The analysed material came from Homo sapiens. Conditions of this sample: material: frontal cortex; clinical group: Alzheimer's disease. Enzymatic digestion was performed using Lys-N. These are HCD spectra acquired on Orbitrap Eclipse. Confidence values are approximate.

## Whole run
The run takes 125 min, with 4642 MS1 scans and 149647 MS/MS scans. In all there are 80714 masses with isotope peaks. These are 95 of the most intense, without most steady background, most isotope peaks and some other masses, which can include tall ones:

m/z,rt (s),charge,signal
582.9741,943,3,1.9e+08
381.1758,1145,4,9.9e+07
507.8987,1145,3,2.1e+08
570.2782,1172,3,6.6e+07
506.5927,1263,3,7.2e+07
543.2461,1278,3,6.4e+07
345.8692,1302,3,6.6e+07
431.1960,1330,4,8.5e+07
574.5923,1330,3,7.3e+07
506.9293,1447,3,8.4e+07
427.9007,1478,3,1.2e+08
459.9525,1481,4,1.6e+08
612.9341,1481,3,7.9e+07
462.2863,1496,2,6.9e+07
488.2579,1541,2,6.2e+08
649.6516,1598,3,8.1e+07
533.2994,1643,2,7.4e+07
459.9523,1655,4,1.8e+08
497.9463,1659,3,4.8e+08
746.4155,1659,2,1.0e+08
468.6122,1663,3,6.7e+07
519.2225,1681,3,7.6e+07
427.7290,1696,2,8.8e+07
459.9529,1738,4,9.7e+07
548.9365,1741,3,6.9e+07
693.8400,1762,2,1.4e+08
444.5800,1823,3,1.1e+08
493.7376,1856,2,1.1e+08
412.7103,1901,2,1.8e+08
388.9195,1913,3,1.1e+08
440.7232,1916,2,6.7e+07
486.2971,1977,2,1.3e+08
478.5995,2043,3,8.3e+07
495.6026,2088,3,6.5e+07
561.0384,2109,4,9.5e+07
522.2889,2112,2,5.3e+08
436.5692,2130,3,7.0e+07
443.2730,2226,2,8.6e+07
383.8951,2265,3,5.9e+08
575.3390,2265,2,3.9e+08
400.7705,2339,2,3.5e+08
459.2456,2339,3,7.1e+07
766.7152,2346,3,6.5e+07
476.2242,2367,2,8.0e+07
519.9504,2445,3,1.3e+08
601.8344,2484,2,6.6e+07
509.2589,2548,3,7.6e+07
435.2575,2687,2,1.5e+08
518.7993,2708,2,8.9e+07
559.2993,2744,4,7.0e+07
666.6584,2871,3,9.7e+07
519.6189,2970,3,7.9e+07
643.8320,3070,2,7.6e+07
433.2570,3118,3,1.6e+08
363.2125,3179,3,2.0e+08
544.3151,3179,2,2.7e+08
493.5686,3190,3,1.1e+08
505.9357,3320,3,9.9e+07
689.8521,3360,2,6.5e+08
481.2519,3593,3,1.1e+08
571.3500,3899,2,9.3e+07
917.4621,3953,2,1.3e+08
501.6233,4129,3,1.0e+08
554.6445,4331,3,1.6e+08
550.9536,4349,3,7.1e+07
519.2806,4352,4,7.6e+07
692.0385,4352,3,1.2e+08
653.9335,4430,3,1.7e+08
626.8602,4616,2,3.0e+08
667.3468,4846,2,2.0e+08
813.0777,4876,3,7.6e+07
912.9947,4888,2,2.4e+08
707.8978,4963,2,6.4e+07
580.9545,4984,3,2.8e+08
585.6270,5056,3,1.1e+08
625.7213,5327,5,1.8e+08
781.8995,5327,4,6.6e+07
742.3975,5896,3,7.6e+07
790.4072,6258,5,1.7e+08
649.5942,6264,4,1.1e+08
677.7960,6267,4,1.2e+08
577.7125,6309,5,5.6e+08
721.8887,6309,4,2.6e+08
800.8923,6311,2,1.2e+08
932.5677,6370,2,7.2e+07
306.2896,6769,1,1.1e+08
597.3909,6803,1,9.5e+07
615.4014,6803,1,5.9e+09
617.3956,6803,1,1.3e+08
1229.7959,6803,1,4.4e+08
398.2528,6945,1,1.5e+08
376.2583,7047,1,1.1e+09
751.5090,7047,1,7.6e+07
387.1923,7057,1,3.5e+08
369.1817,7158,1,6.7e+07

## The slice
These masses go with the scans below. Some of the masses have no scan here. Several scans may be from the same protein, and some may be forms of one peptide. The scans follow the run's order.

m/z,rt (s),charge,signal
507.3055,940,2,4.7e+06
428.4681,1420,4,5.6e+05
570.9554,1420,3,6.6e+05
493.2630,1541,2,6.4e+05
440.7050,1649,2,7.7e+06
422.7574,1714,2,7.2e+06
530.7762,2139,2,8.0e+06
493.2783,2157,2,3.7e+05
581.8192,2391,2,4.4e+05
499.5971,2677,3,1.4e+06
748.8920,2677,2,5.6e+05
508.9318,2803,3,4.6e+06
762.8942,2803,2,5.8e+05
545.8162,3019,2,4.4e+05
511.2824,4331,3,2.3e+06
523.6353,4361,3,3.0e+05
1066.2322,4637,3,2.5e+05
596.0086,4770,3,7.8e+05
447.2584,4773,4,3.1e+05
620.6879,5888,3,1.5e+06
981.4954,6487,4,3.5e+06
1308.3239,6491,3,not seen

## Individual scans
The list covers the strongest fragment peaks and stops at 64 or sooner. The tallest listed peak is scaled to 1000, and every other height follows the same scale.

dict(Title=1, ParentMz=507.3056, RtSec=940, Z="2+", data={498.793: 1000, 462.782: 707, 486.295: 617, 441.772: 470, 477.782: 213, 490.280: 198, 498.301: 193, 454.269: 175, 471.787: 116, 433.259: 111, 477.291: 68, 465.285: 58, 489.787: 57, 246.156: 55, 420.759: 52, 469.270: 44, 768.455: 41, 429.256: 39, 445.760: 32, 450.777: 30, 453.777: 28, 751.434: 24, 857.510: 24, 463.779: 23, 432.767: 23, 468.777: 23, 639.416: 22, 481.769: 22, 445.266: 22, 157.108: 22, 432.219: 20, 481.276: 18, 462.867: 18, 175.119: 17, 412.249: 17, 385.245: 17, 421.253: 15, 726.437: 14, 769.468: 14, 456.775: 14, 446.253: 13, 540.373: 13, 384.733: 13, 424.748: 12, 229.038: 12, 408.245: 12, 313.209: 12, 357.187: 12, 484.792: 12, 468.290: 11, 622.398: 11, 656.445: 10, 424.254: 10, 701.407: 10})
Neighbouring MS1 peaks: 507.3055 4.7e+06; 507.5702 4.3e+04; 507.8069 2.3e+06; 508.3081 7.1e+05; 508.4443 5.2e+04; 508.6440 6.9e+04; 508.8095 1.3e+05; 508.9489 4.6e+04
Assigned peaks:
- 157.11: y1-H2O
- 175.12: y1
- 246.16: y2
- 313.21: b2
- 357.19: y3-H2O
- 384.73: b6^2+
- 429.26: y7^2+
- 432.22: y4
- 498.30: precursor-H2O^2+
- 498.79: precursor-NH3^2+
- 639.42: b5
- 701.41: y6
- 751.43: b6-NH3
- 768.46: b6
- 857.51: y7
Interpretation: RRLRGEAR
Confidence: about even
Runners-up: RRGRLERA - less likely
More than one peptide fits the precursor and some of the fragments.

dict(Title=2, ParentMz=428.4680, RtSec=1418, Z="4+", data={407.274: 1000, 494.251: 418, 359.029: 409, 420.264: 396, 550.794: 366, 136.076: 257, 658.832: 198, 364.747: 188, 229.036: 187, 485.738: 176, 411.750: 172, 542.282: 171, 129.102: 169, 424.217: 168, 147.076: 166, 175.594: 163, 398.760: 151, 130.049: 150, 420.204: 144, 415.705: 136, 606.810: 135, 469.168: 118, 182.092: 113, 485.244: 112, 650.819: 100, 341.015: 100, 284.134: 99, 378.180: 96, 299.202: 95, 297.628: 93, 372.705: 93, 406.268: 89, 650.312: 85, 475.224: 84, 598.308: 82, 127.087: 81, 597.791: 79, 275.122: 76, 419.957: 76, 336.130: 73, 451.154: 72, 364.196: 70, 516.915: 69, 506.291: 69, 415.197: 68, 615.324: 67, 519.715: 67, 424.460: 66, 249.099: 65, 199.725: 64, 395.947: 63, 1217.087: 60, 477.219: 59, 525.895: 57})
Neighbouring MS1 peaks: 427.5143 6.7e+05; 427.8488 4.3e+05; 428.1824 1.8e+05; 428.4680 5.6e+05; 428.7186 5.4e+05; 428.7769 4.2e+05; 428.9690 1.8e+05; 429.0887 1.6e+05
Assigned peaks:
- 297.63: b5-NH3^2+
- 364.20: y6-NH3^2+
- 372.71: y6^2+
- 378.18: b3-NH3
- 424.22: precursor-NH3^4+
- 475.22: y4
- 485.24: y12^3+
- 485.74: y8-NH3^2+
- 494.25: y8^2+
- 542.28: y9-NH3^2+
- 550.79: y9^2+
- 606.81: y10-NH3^2+
- 650.31: y11-NH3^2+
- 650.82: y11-NH3^2+ 13C
- 658.83: y11^2+
Interpretation: KEHSELQDRLERGN
Confidence: almost certain

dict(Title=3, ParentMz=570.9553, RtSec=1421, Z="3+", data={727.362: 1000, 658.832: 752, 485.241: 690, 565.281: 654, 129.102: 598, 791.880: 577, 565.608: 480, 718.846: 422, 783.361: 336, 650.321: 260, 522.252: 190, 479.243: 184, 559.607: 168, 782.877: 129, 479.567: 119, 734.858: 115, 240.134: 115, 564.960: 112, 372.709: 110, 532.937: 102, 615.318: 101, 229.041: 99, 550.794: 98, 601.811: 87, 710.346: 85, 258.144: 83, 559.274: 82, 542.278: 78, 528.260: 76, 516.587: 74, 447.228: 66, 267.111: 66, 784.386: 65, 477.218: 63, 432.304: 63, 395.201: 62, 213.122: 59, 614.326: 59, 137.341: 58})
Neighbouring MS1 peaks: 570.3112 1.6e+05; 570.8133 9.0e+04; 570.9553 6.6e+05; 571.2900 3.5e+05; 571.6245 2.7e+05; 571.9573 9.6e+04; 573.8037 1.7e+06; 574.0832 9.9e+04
The same neutral mass as scan 2, at another charge and at about the same time. Shared peaks include scan 2's y6^2+, y9^2+ and y11^2+.
Assigned peaks:
- 240.13: b2-H2O
- 258.14: b2
- 267.11: int(EH)
- 372.71: y6^2+
- 395.20: b3
- 485.24: y8-H2O^2+
- 528.26: y13^3+
- 542.28: y9-NH3^2+
- 550.79: y9^2+
- 564.96: precursor-H2O^3+
- 565.28: precursor-NH3^3+
- 615.32: y10^2+
- 650.32: y11-NH3^2+
- 658.83: y11^2+
- 718.85: y12-NH3^2+
- 727.36: y12^2+
- 782.88: y13-H2O^2+
- 783.36: y13-NH3^2+
- 791.88: y13^2+
Interpretation: KEHSELQDRLERGN
Confidence: highly likely

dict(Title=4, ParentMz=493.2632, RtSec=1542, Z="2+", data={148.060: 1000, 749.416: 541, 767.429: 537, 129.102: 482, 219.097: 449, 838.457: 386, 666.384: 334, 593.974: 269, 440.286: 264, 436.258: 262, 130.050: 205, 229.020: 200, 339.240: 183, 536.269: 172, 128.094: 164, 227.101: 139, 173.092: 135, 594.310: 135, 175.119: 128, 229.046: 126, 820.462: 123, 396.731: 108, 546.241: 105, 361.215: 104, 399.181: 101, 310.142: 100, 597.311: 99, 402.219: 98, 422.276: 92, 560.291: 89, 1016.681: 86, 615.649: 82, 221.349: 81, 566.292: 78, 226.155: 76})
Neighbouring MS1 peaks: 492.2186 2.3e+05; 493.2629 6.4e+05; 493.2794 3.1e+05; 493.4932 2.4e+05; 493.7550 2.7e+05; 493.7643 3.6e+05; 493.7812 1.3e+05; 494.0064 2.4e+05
Assigned peaks:
- 130.05: y1-H2O
- 148.06: y1
- 173.09: int(TA)
- 219.10: y2
- 226.16: b2
- 227.10: int(PE)
- 339.24: b3
- 422.28: b4-H2O
- 440.29: b4
- 546.24: y5
- 666.38: b6
- 749.42: b7-H2O
- 767.43: b7
- 820.46: b8-H2O
- 838.46: b8
Interpretation: KPITPETAE
Confidence: almost certain

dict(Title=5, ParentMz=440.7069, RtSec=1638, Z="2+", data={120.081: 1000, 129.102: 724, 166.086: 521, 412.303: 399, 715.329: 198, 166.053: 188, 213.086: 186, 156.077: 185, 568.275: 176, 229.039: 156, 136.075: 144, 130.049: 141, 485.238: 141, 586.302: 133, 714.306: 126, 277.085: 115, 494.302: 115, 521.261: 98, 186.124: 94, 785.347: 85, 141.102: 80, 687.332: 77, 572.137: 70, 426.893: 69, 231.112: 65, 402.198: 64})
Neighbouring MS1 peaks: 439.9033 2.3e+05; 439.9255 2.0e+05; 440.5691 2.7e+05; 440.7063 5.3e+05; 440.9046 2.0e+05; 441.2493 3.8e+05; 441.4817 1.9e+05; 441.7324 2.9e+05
Assigned peaks: no ion series assigned
Interpretation: no confident match

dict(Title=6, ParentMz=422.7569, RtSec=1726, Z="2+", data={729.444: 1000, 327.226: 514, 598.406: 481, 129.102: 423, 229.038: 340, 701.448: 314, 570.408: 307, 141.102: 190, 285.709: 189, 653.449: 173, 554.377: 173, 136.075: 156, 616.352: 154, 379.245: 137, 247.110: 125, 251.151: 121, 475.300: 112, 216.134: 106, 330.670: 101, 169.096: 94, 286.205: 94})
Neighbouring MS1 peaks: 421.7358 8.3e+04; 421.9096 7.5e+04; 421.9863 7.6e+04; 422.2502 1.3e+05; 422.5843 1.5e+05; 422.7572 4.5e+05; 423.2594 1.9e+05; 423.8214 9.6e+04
Assigned peaks:
- 247.11: y2
- 570.41: a5
- 598.41: b5
- 701.45: a6
- 729.44: b6
Interpretation: KRVTIMP
Confidence: more likely than not

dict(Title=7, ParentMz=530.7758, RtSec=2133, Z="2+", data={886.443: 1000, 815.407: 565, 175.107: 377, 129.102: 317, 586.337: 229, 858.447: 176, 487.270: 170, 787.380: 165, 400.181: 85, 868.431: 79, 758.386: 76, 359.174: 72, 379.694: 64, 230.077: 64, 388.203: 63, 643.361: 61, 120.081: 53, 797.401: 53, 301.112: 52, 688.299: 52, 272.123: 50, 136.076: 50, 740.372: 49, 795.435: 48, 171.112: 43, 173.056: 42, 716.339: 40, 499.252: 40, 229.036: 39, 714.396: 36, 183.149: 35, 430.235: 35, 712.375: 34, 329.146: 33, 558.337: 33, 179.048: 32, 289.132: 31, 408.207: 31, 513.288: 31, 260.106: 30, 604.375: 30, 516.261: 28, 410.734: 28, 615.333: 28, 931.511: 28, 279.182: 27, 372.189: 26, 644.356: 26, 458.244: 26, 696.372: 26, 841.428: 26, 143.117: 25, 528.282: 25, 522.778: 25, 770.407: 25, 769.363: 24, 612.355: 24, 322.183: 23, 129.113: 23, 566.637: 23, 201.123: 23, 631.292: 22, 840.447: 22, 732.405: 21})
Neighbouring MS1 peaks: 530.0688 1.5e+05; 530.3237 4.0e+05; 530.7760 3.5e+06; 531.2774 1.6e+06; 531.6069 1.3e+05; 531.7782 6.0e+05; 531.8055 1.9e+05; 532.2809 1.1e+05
Assigned peaks:
- 143.12: int(AV-CO)
- 171.11: int(AV)
- 173.06: int(GD)
- 175.11: y2
- 230.08: int(GDG)
- 260.11: int(C[+57.0215]V)
- 272.12: int(VGD)
- 289.13: b2
- 301.11: int(GDGA)
- 322.18: b6^2+
- 329.15: int(VGDG)
- 359.17: int(C[+57.0215]VV)
- 379.69: b7^2+
- 388.20: b3
- 400.18: y5-H2O
- 408.21: b8^2+
- 458.24: int(C[+57.0215]VVV)
- 487.27: b4
- 586.34: b5
- 643.36: b6
- 740.37: b7-H2O
- 758.39: b7
- 797.40: b8-H2O
- 815.41: b8
- 858.45: a9
- 868.43: b9-H2O
- 886.44: b9
Interpretation: KC[+57.0215]VVVGDGAVG
Confidence: almost certain

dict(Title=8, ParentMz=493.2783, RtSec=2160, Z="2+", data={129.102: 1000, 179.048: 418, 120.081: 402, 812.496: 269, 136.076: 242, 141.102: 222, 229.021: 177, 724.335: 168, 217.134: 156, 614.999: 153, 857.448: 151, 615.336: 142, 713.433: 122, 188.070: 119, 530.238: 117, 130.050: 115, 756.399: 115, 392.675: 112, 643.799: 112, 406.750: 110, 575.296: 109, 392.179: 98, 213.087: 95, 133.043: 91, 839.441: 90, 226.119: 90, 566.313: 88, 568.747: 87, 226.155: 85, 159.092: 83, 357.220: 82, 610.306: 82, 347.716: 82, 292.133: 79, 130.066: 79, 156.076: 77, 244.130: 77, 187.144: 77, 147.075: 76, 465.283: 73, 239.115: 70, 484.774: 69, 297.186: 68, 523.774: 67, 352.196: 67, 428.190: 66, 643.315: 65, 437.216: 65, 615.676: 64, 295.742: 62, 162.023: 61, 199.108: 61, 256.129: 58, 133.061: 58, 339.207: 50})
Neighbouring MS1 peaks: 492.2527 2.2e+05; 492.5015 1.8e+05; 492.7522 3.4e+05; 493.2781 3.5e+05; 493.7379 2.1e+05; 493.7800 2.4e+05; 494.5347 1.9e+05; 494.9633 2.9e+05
Assigned peaks:
- 133.04: imm(C(cam))
- 179.05: y1
- 292.13: y2
- 297.19: b5^2+
- 339.21: b6-NH3^2+
- 347.72: b6^2+
- 484.77: precursor-NH3^2+
- 530.24: y4
- 643.32: y5
- 756.40: y6
- 839.44: y7-H2O
- 857.45: y7
Interpretation: KTLLHTLC[+57.0215]
Confidence: almost certain

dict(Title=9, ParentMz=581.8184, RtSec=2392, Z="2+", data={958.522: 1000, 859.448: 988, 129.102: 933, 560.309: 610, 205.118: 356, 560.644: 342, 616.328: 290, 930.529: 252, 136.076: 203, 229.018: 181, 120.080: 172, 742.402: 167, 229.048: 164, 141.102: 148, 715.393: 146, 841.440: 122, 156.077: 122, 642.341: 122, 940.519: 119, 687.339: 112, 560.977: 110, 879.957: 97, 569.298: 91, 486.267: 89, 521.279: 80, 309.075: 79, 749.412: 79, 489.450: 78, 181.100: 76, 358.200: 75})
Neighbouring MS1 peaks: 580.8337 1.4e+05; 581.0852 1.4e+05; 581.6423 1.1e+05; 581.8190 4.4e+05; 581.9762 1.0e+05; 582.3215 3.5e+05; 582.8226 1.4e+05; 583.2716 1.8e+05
Assigned peaks:
- 205.12: y2
- 358.20: b7^2+
- 616.33: b6
- 715.39: b7
- 841.44: b9-H2O
- 859.45: b9
- 930.53: a10
- 940.52: b10-H2O
- 958.52: b10
Interpretation: KTTGEVVSGVVS
Confidence: highly likely

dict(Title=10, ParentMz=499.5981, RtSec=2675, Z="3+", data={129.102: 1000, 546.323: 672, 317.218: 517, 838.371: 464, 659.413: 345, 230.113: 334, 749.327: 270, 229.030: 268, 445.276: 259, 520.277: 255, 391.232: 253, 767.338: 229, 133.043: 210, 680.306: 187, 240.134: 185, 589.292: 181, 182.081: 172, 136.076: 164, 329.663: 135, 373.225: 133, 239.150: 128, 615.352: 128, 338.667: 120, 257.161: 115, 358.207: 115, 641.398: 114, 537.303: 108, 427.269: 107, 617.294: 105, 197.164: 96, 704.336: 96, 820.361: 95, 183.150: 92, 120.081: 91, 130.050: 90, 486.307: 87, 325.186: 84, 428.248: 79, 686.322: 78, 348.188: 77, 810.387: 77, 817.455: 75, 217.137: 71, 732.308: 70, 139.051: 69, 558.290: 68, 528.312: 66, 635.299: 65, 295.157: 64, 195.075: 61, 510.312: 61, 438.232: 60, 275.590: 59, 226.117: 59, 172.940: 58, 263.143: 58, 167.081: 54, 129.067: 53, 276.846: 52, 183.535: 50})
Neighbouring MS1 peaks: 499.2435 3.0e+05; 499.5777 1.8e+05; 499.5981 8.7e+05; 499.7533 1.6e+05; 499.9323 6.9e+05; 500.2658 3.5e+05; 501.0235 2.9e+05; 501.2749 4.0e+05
Assigned peaks:
- 133.04: imm(C(cam))
- 136.08: imm(Y)
- 230.11: int(TQ)
- 257.16: int(QK)
- 317.22: y3
- 358.21: int(TQK)
- 373.23: b3-H2O
- 391.23: b3
- 428.25: y4-NH3
- 445.28: y4
- 520.28: b4
- 528.31: y5-H2O
- 546.32: y5
- 641.40: y6-H2O
- 659.41: y6
- 680.31: b5
- 749.33: b6-H2O
- 767.34: b6
- 820.36: b7-H2O
- 838.37: b7
Interpretation: KYVEC[+57.0215]SALTQKGL
Confidence: almost certain

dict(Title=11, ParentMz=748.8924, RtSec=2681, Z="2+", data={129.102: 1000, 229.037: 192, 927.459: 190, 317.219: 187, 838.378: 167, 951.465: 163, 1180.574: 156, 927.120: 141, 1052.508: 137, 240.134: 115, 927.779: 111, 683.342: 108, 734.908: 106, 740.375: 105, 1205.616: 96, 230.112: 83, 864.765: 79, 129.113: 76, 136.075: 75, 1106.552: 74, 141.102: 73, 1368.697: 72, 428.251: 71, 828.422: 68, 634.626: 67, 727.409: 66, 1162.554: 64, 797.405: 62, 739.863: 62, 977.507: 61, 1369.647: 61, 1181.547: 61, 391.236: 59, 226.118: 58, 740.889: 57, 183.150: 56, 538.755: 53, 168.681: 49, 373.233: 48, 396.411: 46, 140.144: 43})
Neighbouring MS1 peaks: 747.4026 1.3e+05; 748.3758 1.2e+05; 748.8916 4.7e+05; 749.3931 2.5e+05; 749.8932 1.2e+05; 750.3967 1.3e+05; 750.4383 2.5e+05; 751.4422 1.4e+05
Same neutral mass as scan 10, in a different charge state and at about the same time. Recurring here: scan 10's b3, b7 and y3.
Assigned peaks:
- 136.08: imm(Y)
- 317.22: y3
- 391.24: b3
- 428.25: y4-NH3
- 683.34: b12^2+
- 740.38: precursor-NH3^2+
- 838.38: b7
- 951.47: b8
- 977.51: y9
- 1052.51: b9
- 1106.55: y10
- 1162.55: b10-H2O
- 1180.57: b10
- 1205.62: y11
- 1368.70: y12
Interpretation: KYVEC[+57.0215]SALTQKGL
Confidence: almost certain

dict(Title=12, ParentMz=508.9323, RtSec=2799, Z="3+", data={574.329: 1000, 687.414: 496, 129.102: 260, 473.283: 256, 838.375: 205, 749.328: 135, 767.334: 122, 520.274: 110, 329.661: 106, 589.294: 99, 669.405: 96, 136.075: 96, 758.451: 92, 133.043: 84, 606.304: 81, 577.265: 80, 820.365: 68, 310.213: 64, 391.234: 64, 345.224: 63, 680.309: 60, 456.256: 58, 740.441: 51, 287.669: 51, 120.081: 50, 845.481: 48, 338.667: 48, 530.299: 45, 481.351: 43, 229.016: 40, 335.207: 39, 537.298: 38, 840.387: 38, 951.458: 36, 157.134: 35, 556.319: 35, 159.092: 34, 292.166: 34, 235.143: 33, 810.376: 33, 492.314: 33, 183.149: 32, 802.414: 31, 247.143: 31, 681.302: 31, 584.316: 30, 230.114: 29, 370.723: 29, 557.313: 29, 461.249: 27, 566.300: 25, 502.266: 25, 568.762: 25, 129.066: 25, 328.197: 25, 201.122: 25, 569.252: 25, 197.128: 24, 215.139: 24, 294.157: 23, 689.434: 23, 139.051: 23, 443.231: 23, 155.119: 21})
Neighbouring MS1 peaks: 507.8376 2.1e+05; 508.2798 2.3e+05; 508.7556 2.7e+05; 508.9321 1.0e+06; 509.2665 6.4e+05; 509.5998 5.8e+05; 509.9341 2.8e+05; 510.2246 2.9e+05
Assigned peaks:
- 133.04: imm(C(cam))
- 136.08: imm(Y)
- 197.13: int(LT-H2O)
- 215.14: int(LT)
- 230.11: int(TQ)
- 287.67: y5^2+
- 292.17: b2
- 328.20: y3-NH3
- 335.21: y6-H2O^2+
- 345.22: y3
- 370.72: y7-H2O^2+
- 391.23: b3
- 456.26: y4-NH3
- 473.28: y4
- 502.27: b4-H2O
- 520.27: b4
- 556.32: y5-H2O
- 574.33: y5
- 669.41: y6-H2O
- 680.31: b5
- 687.41: y6
- 740.44: y7-H2O
- 749.33: b6-H2O
- 758.45: y7
- 767.33: b6
- 810.38: a7
- 820.37: b7-H2O
- 838.38: b7
- 845.48: y8
- 951.46: b8
Interpretation: KYVEC[+57.0215]SALTQRGL
Confidence: almost certain

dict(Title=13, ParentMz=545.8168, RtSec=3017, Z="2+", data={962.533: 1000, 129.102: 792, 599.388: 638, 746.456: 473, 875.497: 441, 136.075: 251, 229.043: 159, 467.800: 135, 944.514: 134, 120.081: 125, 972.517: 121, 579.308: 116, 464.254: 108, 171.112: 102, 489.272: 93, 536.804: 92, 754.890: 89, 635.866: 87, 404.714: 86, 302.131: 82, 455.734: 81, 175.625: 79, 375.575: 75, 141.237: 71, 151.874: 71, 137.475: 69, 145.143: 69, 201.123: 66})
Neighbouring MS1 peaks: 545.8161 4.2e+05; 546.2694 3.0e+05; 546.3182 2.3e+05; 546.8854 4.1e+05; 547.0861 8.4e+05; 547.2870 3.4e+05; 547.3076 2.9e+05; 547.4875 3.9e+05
Assigned peaks:
- 120.08: imm(F)
- 536.80: precursor-H2O^2+
- 599.39: y5
- 746.46: y6
- 875.50: y7
- 944.51: y8-H2O
- 962.53: y8
Interpretation: KSEFPIRTL
Confidence: almost certain

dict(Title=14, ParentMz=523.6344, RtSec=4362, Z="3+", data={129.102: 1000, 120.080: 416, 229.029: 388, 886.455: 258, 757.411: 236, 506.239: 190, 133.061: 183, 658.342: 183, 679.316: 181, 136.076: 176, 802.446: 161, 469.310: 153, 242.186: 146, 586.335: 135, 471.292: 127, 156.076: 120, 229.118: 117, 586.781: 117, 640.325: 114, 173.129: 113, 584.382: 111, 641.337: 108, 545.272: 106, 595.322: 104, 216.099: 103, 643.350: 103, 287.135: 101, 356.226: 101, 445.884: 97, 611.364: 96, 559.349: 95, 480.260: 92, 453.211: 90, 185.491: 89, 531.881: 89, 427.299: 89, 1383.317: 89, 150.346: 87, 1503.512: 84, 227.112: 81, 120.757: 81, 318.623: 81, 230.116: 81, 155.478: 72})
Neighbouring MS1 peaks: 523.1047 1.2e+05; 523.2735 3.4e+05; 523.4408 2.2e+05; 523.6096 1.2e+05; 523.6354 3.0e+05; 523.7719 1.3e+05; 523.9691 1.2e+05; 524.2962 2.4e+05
Assigned peaks:
- 230.12: y2
- 471.29: y4
- 584.38: y5
- 640.33: b6-H2O
- 658.34: b6
- 757.41: b7
- 886.46: b8
Interpretation: KEALESVEVLIKNP
Confidence: highly likely

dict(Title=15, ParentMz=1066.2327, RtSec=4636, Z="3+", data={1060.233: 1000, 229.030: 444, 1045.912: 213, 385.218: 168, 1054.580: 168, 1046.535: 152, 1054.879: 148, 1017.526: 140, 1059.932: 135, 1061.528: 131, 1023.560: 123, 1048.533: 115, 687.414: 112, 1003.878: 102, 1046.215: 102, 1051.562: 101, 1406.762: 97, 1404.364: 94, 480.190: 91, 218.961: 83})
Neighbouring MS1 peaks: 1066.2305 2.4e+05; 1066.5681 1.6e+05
Assigned peaks: no ion series assigned
Interpretation: no reliable match

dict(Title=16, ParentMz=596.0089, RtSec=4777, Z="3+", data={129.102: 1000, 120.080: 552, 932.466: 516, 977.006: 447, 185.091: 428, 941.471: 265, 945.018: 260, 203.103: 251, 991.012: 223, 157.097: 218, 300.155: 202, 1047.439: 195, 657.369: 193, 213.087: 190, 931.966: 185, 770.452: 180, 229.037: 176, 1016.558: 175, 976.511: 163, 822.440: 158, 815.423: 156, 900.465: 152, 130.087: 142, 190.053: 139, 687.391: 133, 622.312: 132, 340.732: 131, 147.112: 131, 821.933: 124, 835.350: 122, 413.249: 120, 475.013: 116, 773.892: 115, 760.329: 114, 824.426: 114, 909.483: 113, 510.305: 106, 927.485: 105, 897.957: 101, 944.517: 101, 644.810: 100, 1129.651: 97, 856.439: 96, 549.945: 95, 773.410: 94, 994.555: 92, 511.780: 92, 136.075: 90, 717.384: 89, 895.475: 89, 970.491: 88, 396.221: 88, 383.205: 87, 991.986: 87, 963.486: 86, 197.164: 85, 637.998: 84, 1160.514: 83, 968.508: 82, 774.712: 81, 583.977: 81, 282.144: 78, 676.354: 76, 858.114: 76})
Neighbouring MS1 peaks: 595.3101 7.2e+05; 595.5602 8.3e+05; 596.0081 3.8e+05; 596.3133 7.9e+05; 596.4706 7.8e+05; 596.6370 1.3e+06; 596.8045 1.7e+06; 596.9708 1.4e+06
Assigned peaks:
- 120.08: imm(F)
- 396.22: b4-NH3
- 413.25: b4
- 510.31: b5
- 657.37: b6
- 687.39: y12^2+
- 770.45: b7
- 1016.56: y9
- 1129.65: y10
Interpretation: KAVNPFLADVDKLKLD
Confidence: highly likely

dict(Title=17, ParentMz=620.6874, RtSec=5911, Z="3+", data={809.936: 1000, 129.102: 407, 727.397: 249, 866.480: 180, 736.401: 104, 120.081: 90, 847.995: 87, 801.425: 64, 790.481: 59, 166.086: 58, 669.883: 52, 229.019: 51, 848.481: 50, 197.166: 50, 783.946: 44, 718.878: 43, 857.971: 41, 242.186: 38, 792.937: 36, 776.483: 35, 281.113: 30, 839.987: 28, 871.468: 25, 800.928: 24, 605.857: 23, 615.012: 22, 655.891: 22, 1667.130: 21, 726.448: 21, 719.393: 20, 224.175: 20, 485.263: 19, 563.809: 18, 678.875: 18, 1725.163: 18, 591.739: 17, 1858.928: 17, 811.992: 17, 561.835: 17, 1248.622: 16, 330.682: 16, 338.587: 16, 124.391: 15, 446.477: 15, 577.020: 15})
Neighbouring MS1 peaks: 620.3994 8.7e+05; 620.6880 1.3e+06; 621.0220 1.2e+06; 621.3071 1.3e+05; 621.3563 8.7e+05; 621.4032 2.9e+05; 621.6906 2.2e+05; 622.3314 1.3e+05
Assigned peaks:
- 120.08: imm(F)
- 166.09: y1
- 224.18: b2-H2O
- 242.19: b2
- 281.11: y2
- 615.01: precursor-NH3^3+
- 678.88: y11-H2O^2+
- 726.45: b12^2+
- 790.48: b13^2+
- 800.93: y13-H2O^2+
- 801.43: y13-NH3^2+
- 809.94: y13^2+
- 848.00: b14^2+
- 857.97: y14-NH3^2+
- 866.48: y14^2+
Interpretation: KLPFQRLVREIAQDF
Confidence: highly likely

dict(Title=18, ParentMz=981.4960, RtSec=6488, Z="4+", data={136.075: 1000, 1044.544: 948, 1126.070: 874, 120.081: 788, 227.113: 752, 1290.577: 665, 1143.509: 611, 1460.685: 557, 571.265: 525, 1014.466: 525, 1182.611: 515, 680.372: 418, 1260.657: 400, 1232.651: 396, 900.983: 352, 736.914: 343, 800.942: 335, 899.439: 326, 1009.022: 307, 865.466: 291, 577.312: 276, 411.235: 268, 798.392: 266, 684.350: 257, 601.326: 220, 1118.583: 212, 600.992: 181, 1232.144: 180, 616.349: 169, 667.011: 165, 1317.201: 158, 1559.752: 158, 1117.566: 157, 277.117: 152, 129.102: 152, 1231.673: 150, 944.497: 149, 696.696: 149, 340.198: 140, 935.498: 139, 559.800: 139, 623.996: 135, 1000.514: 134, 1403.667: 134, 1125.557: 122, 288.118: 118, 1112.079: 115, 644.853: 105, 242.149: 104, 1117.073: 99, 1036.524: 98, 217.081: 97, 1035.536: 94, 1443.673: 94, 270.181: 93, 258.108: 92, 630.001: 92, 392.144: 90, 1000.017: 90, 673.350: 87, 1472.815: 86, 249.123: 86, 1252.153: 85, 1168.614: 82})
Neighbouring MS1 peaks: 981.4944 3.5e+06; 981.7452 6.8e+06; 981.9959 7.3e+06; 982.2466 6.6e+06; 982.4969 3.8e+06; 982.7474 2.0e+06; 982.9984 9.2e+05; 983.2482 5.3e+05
Assigned peaks:
- 120.08: imm(F)
- 136.08: imm(Y)
- 217.08: int(TD)
- 227.11: y2
- 242.15: int(LQ)
- 249.12: int(FE-CO)
- 258.11: int(QE)
- 270.18: int(LVG)
- 277.12: int(FE)
- 288.12: int(EAS)
- 340.20: y3
- 392.14: int(FED)
- 411.24: y4
- 559.80: b10^2+
- 571.27: y5
- 577.31: b16^3+
- 600.99: b17^3+
- 601.33: b17^3+ 13C
- 616.35: b11^2+
- 630.00: b18^3+
- 644.85: b12^2+
- 680.37: b13^2+
- 684.35: y6
- 696.70: b20^3+
- 736.91: b14^2+
- 798.39: y7
- 800.94: b15^2+
- 865.47: b16^2+
- 899.44: y8
- 900.98: b17^2+
- 935.50: b18-H2O^2+
- 944.50: b18^2+
- 1000.02: b19-H2O^2+
- 1000.51: b19-NH3^2+
- 1009.02: b19^2+
- 1014.47: y9
- 1035.54: b20-H2O^2+
- 1044.54: b20^2+
- 1117.07: b21-H2O^2+
- 1117.57: b21-NH3^2+
- 1126.07: b21^2+
- 1143.51: y10
- 1182.61: b22^2+
- 1231.67: b11
- 1232.14: b23^2+
- 1232.65: b23^2+ 13C
- 1252.15: b24-NH3^2+
- 1260.66: b24^2+
- 1290.58: y11
- 1317.20: b25^2+
- 1403.67: y12
- 1460.69: y13
- 1472.82: b14
- 1559.75: y14
Interpretation: KTDLRFQSAAIGALQEASEAYLVGLFEDTNLC[+57.0215]AIHA
Confidence: almost certain

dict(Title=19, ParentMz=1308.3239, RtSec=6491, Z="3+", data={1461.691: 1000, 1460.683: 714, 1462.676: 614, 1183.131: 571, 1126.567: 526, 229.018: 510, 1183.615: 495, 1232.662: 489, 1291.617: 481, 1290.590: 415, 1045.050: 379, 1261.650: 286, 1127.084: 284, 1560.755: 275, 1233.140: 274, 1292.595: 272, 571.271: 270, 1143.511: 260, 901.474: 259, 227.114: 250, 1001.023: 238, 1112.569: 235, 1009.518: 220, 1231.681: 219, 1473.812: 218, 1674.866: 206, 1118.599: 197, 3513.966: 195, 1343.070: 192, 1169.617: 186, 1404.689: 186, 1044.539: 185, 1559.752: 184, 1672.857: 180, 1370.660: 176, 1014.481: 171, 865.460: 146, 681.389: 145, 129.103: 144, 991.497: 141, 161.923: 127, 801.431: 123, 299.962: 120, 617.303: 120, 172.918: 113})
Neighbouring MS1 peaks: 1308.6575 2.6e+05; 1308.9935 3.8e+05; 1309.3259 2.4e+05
Same neutral mass as scan 18, in a different charge state and at about the same time. The peaks in common include that scan's b20^2+, y2, y5, y9, y10, y11, y13 and y14.
Assigned peaks:
- 227.11: y2
- 571.27: y5
- 865.46: b16^2+
- 1014.48: y9
- 1044.54: b20^2+
- 1045.05: b20^2+ 13C
- 1118.60: b10
- 1143.51: y10
- 1231.68: b11
- 1290.59: y11
- 1460.68: y13
- 1461.69: y13 13C
- 1559.75: y14
- 1560.76: y14 13C
- 1672.86: y15
Interpretation: KTDLRFQSAAIGALQEASEAYLVGLFEDTNLC[+57.0215]AIHA
Confidence: highly likely

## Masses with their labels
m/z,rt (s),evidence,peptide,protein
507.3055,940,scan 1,RRLRGEAR (uncertain),-
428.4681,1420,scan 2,KEHSELQDRLERGN,BCAP29
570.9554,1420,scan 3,KEHSELQDRLERGN,BCAP29
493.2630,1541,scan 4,KPITPETAE,CDC42
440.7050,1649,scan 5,unknown,-
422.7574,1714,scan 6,KRVTIMP (uncertain),"H3-3A (or a close relative), if the peptide is right"
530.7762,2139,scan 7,KC[+57.0215]VVVGDGAVG,CDC42 (or a close relative)
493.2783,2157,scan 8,KTLLHTLC[+57.0215],CKAP5
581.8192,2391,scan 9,KTTGEVVSGVVS,CKAP5
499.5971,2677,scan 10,KYVEC[+57.0215]SALTQKGL,CDC42
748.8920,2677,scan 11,KYVEC[+57.0215]SALTQKGL,CDC42
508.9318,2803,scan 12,KYVEC[+57.0215]SALTQRGL,a variant or close relative of CDC42
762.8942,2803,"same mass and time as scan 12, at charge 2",KYVEC[+57.0215]SALTQRGL,a variant or close relative of CDC42
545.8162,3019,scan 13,KSEFPIRTL,CKAP5
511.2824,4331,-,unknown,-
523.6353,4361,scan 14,KEALESVEVLIKNP,CKAP5
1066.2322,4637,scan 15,unknown,-
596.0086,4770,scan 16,KAVNPFLADVDKLKLD,CKAP5
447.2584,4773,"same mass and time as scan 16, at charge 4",KAVNPFLADVDKLKLD,CKAP5
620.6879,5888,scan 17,KLPFQRLVREIAQDF,H3-3A (or a close relative)
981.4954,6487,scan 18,KTDLRFQSAAIGALQEASEAYLVGLFEDTNLC[+57.0215]AIHA,H3-3A
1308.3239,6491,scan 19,KTDLRFQSAAIGALQEASEAYLVGLFEDTNLC[+57.0215]AIHA,H3-3A

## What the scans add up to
- Scans 4, 7, 10, 11 and 12: 4 peptides of Cell division control protein 42 homolog (CDC42, P60953) or of its close relatives.
- Scans 8, 9, 13, 14 and 16: 5 peptides of Cytoskeleton-associated protein 5 (CKAP5, Q14008). These scans cover residues 84-95, 297-310, 473-488 and 1752-1768 of its 2032 residues.
- Scans 17, 18 and 19: 2 peptides of Histone H3.3 (H3-3A, P84243). These scans cover residues 65-115 of its 136 residues. 1 of the peptides could also come from a close relative. Scan 6 may belong here too.